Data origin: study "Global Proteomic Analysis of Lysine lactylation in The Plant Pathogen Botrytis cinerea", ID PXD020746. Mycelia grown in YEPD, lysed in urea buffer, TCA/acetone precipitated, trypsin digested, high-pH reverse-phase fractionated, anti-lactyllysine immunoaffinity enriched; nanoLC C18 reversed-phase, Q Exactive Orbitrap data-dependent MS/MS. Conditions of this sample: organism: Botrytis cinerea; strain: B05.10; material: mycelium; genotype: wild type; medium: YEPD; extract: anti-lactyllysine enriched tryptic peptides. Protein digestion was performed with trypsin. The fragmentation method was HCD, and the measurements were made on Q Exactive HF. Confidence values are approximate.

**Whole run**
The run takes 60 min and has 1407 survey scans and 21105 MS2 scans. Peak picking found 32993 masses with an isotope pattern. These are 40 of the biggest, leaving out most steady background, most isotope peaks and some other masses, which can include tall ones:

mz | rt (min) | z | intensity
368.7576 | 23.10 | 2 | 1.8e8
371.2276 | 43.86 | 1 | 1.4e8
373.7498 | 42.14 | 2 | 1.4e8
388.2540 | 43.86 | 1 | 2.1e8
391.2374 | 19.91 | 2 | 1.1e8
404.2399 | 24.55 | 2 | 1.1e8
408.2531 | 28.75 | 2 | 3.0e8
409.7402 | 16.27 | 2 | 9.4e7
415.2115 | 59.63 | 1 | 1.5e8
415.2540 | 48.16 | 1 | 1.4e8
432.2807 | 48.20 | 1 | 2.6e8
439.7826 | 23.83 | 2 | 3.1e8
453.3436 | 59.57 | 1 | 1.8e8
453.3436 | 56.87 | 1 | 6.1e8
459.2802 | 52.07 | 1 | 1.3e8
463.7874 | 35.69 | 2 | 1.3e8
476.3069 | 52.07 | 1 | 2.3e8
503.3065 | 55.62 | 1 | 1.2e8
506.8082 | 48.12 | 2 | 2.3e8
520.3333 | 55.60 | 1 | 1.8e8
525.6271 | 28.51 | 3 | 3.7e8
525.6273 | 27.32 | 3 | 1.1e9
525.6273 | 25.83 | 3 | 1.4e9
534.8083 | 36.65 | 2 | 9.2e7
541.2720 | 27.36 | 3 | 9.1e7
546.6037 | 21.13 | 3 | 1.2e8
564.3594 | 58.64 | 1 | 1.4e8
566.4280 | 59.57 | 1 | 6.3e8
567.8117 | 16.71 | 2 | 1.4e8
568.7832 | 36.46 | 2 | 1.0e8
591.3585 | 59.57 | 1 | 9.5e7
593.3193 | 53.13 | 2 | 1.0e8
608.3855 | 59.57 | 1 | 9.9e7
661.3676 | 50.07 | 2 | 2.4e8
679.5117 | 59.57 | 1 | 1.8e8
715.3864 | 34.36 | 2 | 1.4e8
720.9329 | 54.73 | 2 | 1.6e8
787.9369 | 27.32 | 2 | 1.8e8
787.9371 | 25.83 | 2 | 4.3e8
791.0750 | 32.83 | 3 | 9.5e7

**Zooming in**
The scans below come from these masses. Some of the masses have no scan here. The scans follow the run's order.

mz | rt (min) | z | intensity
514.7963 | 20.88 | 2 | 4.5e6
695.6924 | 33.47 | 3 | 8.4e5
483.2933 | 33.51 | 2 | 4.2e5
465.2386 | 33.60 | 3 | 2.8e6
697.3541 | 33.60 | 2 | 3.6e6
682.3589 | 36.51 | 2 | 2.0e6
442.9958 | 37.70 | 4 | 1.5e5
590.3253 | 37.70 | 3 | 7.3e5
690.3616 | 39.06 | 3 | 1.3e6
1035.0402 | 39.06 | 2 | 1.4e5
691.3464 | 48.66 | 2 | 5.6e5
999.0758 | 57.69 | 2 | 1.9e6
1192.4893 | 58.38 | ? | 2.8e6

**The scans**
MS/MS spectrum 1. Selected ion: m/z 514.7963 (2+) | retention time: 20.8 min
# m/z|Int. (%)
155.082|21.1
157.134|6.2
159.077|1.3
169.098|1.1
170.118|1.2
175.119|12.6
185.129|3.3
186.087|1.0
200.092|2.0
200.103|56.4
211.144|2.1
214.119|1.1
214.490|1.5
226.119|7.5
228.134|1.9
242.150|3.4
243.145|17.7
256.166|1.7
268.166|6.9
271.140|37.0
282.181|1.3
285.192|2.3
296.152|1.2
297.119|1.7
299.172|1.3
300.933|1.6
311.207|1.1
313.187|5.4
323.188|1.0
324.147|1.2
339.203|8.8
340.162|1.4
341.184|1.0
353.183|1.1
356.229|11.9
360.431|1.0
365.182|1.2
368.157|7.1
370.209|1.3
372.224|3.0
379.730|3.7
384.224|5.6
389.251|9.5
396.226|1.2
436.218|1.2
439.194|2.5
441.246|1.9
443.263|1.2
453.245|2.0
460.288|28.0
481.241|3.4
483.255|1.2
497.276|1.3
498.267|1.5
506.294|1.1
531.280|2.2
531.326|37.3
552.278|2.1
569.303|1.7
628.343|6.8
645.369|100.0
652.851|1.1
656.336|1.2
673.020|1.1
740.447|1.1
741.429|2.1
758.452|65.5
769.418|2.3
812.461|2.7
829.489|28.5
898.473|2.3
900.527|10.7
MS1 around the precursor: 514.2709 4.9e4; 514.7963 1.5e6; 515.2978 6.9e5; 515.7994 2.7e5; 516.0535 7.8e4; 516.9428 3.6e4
Suggested sequence: GAAALNAAK[hydroxyisobutyryl]R - probable, 90%
Identified fragments: 157.13 = AL-CO internal; 175.12 = y1; 185.13 = AL internal; 186.09 = NA internal; 200.10 = b3; 214.12 = AAA internal; 228.13 = LN internal; 243.15 = a4; 256.17 = AAL internal; 271.14 = b4; 299.17 = ALN internal; 323.19 = y5^2+; 356.23 = a5; 370.21 = AALN internal; 372.22 = y2-NH3; 379.73 = y6^2+; 384.22 = b5; 389.25 = y2; 443.26 = y3-NH3; 460.29 = y3; 481.24 = b6-NH3; 498.27 = b6; 531.33 = y4; 552.28 = b7-NH3; 569.30 = b7; 628.34 = y5-NH3; 645.37 = y5; 741.43 = y6-NH3; 758.45 = y6; 812.46 = y7-NH3; 829.49 = y7; 900.53 = y8

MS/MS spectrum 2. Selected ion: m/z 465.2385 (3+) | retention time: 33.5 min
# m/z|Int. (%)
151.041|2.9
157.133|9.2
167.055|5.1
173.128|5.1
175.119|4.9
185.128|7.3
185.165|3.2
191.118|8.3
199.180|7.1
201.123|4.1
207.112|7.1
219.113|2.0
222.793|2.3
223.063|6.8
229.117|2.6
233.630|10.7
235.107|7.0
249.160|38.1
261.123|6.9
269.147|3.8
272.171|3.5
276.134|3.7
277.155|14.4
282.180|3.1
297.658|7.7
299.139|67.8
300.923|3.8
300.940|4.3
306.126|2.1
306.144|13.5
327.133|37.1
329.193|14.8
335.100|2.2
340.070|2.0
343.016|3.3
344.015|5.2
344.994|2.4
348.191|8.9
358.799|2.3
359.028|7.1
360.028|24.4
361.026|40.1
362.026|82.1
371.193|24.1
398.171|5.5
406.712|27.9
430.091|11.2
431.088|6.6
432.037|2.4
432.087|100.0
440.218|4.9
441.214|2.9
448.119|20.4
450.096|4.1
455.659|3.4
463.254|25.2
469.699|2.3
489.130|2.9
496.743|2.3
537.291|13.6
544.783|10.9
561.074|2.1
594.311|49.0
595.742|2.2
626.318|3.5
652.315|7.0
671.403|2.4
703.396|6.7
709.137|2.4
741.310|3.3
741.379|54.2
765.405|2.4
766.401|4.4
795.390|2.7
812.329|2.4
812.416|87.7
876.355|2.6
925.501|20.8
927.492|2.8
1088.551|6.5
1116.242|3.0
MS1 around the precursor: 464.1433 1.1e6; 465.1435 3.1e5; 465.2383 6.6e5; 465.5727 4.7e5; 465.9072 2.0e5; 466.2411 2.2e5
Suggested sequence: AAYYIAFGAHGPR - confident, 99%
Identified fragments: 175.12 = y1; 233.63 = y4^2+; 269.15 = y5^2+; 272.17 = y2; 276.13 = AFG internal; 297.66 = y6^2+; 306.14 = b3; 329.19 = y3; 348.19 = YIA internal; 371.19 = y7^2+; 398.17 = AYY internal; 406.71 = y8^2+; 440.22 = YYI internal; 463.25 = y9^2+; 537.29 = y5; 544.78 = y10^2+; 594.31 = y6; 626.32 = y11^2+; 741.38 = y7; 795.39 = y8-NH3; 812.42 = y8; 925.50 = y9

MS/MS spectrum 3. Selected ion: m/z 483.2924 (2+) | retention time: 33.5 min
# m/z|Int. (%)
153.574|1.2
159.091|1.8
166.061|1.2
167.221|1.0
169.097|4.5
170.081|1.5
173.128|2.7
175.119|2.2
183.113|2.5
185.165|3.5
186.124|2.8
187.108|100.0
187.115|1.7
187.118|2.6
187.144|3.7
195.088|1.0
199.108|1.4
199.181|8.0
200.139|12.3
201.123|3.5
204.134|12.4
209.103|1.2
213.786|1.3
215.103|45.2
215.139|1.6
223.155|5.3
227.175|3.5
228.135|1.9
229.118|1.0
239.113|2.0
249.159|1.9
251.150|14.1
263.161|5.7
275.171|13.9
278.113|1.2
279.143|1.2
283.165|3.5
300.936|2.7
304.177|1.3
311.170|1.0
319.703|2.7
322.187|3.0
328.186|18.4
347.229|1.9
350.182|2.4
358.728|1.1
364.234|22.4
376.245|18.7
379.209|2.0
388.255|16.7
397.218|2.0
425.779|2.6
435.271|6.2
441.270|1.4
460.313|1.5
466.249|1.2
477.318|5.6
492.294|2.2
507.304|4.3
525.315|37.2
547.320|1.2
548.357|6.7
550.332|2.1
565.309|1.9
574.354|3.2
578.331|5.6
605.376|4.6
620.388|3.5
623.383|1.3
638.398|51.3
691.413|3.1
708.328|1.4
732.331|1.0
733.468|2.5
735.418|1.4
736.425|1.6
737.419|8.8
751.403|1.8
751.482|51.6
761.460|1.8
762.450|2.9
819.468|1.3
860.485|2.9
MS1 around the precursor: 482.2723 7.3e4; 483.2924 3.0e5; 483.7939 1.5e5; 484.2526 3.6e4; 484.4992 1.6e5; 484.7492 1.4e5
Suggested sequence: DVILHLAGK - confident, 99%
Identified fragments: 186.12 = y2-H2O; 187.11 = a2; 199.18 = IL-CO internal; 204.13 = y2; 215.10 = b2; 223.16 = LH-CO internal; 227.18 = IL internal; 251.15 = LH internal; 263.16 = y5^2+; 275.17 = y3; 319.70 = y6^2+; 322.19 = HLA internal; 328.19 = b3; 364.23 = ILH internal; 376.25 = y7^2+; 379.21 = HLAG internal; 388.26 = y4; 425.78 = y8^2+; 435.27 = LHLA internal; 441.27 = b4; 477.32 = ILHL internal; 525.32 = y5; 550.33 = a5; 578.33 = b5; 638.40 = y6; 691.41 = b6; 751.48 = y7; 762.45 = b7; 819.47 = b8

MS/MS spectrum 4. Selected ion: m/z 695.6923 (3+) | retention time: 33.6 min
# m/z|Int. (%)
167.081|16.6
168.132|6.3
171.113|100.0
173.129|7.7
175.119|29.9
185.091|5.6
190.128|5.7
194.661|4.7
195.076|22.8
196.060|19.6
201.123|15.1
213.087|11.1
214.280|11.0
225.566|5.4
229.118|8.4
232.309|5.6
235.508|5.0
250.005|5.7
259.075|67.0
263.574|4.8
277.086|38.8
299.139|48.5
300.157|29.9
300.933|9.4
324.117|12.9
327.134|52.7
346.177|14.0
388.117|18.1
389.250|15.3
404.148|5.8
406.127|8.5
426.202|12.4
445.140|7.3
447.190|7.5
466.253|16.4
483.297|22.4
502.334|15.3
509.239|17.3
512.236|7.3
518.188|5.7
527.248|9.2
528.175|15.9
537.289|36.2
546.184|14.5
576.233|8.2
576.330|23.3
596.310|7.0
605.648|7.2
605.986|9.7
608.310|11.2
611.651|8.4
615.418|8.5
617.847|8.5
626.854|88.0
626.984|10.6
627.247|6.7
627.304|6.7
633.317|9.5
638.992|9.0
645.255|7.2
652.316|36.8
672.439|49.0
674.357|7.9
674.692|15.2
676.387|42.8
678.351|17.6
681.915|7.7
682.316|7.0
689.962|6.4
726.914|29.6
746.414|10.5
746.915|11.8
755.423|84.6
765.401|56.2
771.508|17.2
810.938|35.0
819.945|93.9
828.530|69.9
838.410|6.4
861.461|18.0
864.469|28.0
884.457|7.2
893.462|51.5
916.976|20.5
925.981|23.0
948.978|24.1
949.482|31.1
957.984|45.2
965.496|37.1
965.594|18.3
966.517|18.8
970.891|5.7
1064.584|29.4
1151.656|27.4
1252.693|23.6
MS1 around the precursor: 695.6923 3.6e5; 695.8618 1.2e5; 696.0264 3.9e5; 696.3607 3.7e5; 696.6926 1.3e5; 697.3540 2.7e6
Suggested sequence: AVEM[Oxidation]EGTVTGEHGVGLIK[hydroxyisobutyryl]R - probable, 90%
Identified fragments: 171.11 = b2; 173.13 = TV-CO internal; 175.12 = y1; 201.12 = TV internal; 229.12 = VE internal; 259.08 = EM[Oxidation]-H2O internal; 277.09 = EM[Oxidation] internal; 300.16 = b3; 388.12 = EM[Oxidation]E-H2O internal; 389.25 = y2; 406.13 = EM[Oxidation]E internal; 447.19 = b4; 483.30 = y8^2+; 502.33 = y3; 512.24 = b5-CH4SO; 576.23 = b5; 576.33 = y10^2+; 615.42 = y4; 617.85 = y11-H2O^2+; 626.85 = y11^2+; 638.99 = y17^3+; 672.44 = y5; 674.36 = p-CH4SO^3+; 674.69 = p-CH4SO^3+ isotope; 676.39 = y12^2+; 726.91 = y13^2+; 746.41 = y14-H2O^2+; 746.92 = y14-NH3^2+; 755.42 = y14^2+; 771.51 = y6; 810.94 = y15-H2O^2+; 819.95 = y15^2+; 828.53 = y7; 861.46 = y16-CH4SO^2+; 884.46 = y16-H2O^2+; 893.46 = y16^2+; 925.98 = y17-CH4SO^2+; 948.98 = y17-H2O^2+; 949.48 = y17-H2O^2+ isotope; 957.98 = y17^2+; 965.59 = y8; 1151.66 = y10; 1252.69 = y11

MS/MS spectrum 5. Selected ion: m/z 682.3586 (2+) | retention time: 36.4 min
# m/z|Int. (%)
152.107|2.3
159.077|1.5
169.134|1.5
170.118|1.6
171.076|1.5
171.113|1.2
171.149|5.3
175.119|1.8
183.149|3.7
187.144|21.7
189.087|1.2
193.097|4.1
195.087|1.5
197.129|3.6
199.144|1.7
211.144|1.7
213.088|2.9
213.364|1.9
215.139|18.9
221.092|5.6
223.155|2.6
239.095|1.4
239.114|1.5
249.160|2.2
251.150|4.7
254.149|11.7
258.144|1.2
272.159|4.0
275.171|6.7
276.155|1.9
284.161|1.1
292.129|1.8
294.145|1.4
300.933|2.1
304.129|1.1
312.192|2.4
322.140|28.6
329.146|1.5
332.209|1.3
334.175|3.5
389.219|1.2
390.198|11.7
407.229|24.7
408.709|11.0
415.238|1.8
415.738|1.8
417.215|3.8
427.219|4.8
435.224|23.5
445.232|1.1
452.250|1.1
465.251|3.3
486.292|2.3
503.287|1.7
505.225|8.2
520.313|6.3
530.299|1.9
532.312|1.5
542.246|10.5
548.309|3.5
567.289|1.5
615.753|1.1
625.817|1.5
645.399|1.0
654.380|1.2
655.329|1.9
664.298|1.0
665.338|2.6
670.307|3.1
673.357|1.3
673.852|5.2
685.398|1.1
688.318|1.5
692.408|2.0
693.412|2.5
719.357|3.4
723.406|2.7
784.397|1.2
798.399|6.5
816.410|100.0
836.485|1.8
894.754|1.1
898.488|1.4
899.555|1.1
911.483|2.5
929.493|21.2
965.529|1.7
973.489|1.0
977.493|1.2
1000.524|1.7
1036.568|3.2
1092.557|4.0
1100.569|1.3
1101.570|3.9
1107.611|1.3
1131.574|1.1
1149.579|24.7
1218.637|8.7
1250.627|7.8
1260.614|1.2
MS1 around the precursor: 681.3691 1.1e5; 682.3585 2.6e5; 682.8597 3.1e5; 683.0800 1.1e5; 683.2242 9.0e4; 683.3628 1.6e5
Suggested sequence: ITGYLPK[hydroxyisobutyryl]DDGAK - probable, 90%
Identified fragments: 159.08 = TG internal; 183.15 = LP-CO internal; 187.14 = a2; 193.10 = GY-CO internal; 197.13 = b2-H2O; 211.14 = LP internal; 215.14 = b2; 221.09 = GY internal; 254.15 = b3-H2O; 258.14 = y3-NH3; 272.16 = b3; 275.17 = y3; 304.13 = TGY-H2O internal; 312.19 = PK[hydroxyisobutyryl] internal; 322.14 = TGY internal; 334.18 = GYL internal; 390.20 = y4; 407.23 = a4; 408.71 = y7^2+; 417.22 = b4-H2O; 427.22 = PK[hydroxyisobutyryl]D internal; 435.22 = b4; 465.25 = y8^2+; 505.23 = y5; 520.31 = a5; 530.30 = b5-H2O; 542.25 = PK[hydroxyisobutyryl]DD internal; 548.31 = b5; 625.82 = y11^2+; 670.31 = PK[hydroxyisobutyryl]DDGA internal; 673.36 = p-H2O^2+; 673.85 = p-NH3^2+; 719.36 = y6; 798.40 = y7-H2O; 816.41 = y7; 911.48 = y8-H2O; 929.49 = y8; 1092.56 = y9; 1131.57 = y10-H2O; 1149.58 = y10; 1250.63 = y11

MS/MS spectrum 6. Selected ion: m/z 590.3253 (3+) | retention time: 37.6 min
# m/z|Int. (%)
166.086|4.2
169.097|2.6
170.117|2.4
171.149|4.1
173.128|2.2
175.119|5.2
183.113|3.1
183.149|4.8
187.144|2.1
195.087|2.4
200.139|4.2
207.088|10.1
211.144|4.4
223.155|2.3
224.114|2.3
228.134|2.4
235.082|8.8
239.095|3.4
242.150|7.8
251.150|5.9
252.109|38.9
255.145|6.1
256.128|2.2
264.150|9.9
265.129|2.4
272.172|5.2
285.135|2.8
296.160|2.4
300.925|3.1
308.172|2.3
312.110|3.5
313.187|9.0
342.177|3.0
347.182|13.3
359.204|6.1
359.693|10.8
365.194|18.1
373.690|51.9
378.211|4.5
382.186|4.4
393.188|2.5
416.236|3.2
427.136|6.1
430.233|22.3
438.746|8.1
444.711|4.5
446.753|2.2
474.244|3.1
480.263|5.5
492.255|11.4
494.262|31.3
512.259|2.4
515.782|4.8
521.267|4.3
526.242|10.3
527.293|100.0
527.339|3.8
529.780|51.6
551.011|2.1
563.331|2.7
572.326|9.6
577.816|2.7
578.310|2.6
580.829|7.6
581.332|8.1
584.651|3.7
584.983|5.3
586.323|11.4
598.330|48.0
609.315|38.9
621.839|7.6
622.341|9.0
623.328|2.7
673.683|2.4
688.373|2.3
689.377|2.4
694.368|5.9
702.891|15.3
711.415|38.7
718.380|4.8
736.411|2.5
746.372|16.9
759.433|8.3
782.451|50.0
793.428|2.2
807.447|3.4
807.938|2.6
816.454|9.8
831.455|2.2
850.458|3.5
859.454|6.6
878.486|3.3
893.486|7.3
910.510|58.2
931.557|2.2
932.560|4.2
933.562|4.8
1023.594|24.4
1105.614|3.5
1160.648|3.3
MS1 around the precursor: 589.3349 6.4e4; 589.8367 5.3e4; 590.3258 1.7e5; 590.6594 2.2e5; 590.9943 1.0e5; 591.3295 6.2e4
Suggested sequence: HNLPFHLQALAPASPR - confident, 99%
Identified fragments: 169.10 = AP internal; 175.12 = y1; 183.15 = LP-CO internal; 200.14 = NL-CO internal; 211.14 = LP internal; 223.16 = HL-CO internal; 224.11 = a2; 228.13 = NL internal; 235.08 = b2-NH3; 242.15 = LQ internal; 251.15 = HL internal; 252.11 = b2; 255.15 = y2-NH3; 256.13 = PAS internal; 264.15 = y5^2+; 272.17 = y2; 285.14 = FH internal; 313.19 = LQA internal; 342.18 = y3-NH3; 347.18 = b3-H2O; 359.20 = y3; 365.19 = b3; 373.69 = b6^2+; 382.19 = PFH internal; 446.75 = y9-H2O^2+; 494.26 = b8^2+; 521.27 = b9-NH3^2+; 527.29 = y5; 529.78 = b9^2+; 580.83 = y11^2+; 581.33 = y11^2+ isotope; 584.65 = p-NH3^3+; 584.98 = p-NH3^3+ isotope; 586.32 = b10^2+; 598.33 = y6; 609.32 = b5; 621.84 = b11^2+; 622.34 = b11^2+ isotope; 623.33 = PFHLQ internal; 694.37 = PFHLQA internal; 702.89 = y13^2+; 711.42 = y7; 718.38 = a6; 746.37 = b6; 759.43 = y14^2+; 782.45 = y8; 807.45 = y15-H2O^2+; 807.94 = y15-NH3^2+; 816.45 = y15^2+; 859.45 = b7; 893.49 = y9-NH3; 910.51 = y9; 1023.59 = y10; 1160.65 = y11

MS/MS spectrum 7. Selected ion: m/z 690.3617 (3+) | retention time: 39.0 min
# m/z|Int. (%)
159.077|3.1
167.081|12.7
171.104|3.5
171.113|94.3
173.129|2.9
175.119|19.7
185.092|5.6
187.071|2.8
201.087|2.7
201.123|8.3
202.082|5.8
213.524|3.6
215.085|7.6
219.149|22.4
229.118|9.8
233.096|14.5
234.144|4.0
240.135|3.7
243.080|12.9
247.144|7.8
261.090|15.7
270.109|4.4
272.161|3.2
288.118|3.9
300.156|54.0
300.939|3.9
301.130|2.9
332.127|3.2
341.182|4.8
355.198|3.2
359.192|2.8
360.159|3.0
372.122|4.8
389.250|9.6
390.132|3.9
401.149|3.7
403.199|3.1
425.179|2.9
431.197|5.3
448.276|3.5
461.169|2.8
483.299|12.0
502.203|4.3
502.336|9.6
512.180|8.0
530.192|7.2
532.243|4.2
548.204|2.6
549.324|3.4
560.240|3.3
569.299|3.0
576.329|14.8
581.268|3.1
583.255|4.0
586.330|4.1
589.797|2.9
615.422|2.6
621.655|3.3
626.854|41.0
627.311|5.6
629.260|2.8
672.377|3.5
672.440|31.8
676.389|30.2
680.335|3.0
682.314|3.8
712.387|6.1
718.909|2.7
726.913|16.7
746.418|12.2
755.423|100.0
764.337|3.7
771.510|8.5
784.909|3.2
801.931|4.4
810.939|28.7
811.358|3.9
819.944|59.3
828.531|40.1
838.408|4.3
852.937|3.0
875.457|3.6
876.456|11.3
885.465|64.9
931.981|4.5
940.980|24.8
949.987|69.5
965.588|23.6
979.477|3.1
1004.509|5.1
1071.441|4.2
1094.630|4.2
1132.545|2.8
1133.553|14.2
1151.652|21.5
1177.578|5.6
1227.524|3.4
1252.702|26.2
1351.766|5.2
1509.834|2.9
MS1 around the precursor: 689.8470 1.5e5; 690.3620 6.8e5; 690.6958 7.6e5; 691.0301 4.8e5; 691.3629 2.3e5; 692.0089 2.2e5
Against scan 4, the neutral mass is about 15.99 Da lighter. Recurring here: scan 4's y10, y10^2+, y11, y11^2+, y12^2+, y13^2+, y14^2+ and y15^2+. Moved by the same mass, divided by the ion's charge: scan 4's b4 to 431.20, b5 to 560.24, y16^2+ to 885.47, y17^2+ to 949.99.
Suggested sequence: AVEMEGTVTGEHGVGLIK[hydroxyisobutyryl]R - probable, 90%
Identified fragments: 159.08 = GT internal; 171.11 = b2; 173.13 = TV-CO internal; 175.12 = y1; 187.07 = EG internal; 201.12 = TV internal; 229.12 = VE internal; 233.10 = EM-CO internal; 243.08 = EM-H2O internal; 261.09 = EM internal; 270.11 = EGT-H2O internal; 272.16 = a3; 288.12 = EGT internal; 300.16 = b3; 359.19 = GTVT internal; 360.16 = VEM internal; 372.12 = EME-H2O internal; 389.25 = y2; 390.13 = EME internal; 403.20 = a4; 425.18 = TGEH internal; 431.20 = b4; 483.30 = y8^2+; 502.34 = y3; 532.24 = a5; 560.24 = b5; 576.33 = y10^2+; 615.42 = y4; 626.85 = y11^2+; 672.44 = y5; 676.39 = y12^2+; 726.91 = y13^2+; 746.42 = y14-H2O^2+; 755.42 = y14^2+; 771.51 = y6; 810.94 = y15-H2O^2+; 819.94 = y15^2+; 828.53 = y7; 876.46 = y16-H2O^2+; 885.47 = y16^2+; 940.98 = y17-H2O^2+; 949.99 = y17^2+; 965.59 = y8; 1094.63 = y9; 1151.65 = y10; 1252.70 = y11; 1351.77 = y12; 1509.83 = y14

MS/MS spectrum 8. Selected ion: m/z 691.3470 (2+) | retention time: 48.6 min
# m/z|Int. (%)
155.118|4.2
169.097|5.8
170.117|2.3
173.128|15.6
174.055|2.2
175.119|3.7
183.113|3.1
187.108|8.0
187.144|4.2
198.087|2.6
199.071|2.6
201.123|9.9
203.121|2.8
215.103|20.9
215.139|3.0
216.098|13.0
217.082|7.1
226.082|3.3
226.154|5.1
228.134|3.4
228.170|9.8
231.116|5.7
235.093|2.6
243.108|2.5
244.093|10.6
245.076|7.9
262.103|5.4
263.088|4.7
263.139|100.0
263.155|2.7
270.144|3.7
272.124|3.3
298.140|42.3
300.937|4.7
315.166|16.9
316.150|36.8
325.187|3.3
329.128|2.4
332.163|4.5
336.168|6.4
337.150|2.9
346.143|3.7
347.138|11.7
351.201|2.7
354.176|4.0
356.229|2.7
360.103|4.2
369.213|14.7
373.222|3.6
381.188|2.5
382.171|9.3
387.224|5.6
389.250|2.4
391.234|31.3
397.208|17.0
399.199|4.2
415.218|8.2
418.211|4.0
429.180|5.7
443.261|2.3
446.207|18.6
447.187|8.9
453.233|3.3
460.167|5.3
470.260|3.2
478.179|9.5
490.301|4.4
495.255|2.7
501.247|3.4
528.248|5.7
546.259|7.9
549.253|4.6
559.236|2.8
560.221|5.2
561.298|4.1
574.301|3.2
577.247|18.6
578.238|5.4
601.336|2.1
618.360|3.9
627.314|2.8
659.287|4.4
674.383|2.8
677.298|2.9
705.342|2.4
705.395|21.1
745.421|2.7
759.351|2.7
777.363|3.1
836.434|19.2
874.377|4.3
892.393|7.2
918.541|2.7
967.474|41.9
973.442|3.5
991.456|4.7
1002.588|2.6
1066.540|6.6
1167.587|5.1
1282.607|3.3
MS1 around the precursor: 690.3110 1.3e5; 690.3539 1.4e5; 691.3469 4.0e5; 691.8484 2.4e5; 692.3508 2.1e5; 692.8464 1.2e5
Suggested sequence: VDTVMMSQVKPF - confident, 99%
Identified fragments: 173.13 = TV-CO internal; 183.11 = TV-H2O internal; 187.11 = a2; 198.09 = SQ-H2O internal; 199.07 = DT-H2O internal; 201.12 = TV internal; 203.12 = VM-CO internal; 215.10 = b2; 216.10 = SQ internal; 217.08 = DT internal; 226.15 = KP internal; 228.13 = QV internal; 228.17 = VK internal; 231.12 = VM internal; 235.09 = MM-CO internal; 263.09 = MM internal; 263.14 = y2; 298.14 = b3-H2O; 315.17 = SQV internal; 316.15 = b3; 329.13 = MSQ-H2O internal; 332.16 = TVM internal; 347.14 = MSQ internal; 356.23 = QVK internal; 373.22 = y3-H2O; 387.22 = a4; 391.23 = y3; 397.21 = b4-H2O; 415.22 = b4; 443.26 = SQVK internal; 446.21 = MSQV internal; 447.19 = DTVM internal; 478.18 = MMSQ internal; 490.30 = y4; 528.25 = b5-H2O; 546.26 = b5; 601.34 = y5-NH3; 618.36 = y5; 659.29 = b6-H2O; 677.30 = b6; 705.40 = y6; 836.43 = y7; 874.38 = b8-H2O; 892.39 = b8; 967.47 = y8; 973.44 = b9-H2O; 991.46 = b9; 1066.54 = y9; 1167.59 = y10; 1282.61 = y11

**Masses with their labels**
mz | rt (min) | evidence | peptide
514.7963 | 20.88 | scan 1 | GAAALNAAK[hydroxyisobutyryl]R
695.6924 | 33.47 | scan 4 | AVEM[Oxidation]EGTVTGEHGVGLIK[hydroxyisobutyryl]R
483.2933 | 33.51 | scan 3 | DVILHLAGK
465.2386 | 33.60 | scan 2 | AAYYIAFGAHGPR
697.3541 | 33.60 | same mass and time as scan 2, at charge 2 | AAYYIAFGAHGPR
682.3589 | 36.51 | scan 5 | ITGYLPK[hydroxyisobutyryl]DDGAK
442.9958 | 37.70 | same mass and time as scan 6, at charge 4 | HNLPFHLQALAPASPR
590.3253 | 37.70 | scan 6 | HNLPFHLQALAPASPR
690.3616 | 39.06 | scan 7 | AVEMEGTVTGEHGVGLIK[hydroxyisobutyryl]R
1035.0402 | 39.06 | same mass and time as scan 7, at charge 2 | AVEMEGTVTGEHGVGLIK[hydroxyisobutyryl]R
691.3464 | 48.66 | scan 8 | VDTVMMSQVKPF
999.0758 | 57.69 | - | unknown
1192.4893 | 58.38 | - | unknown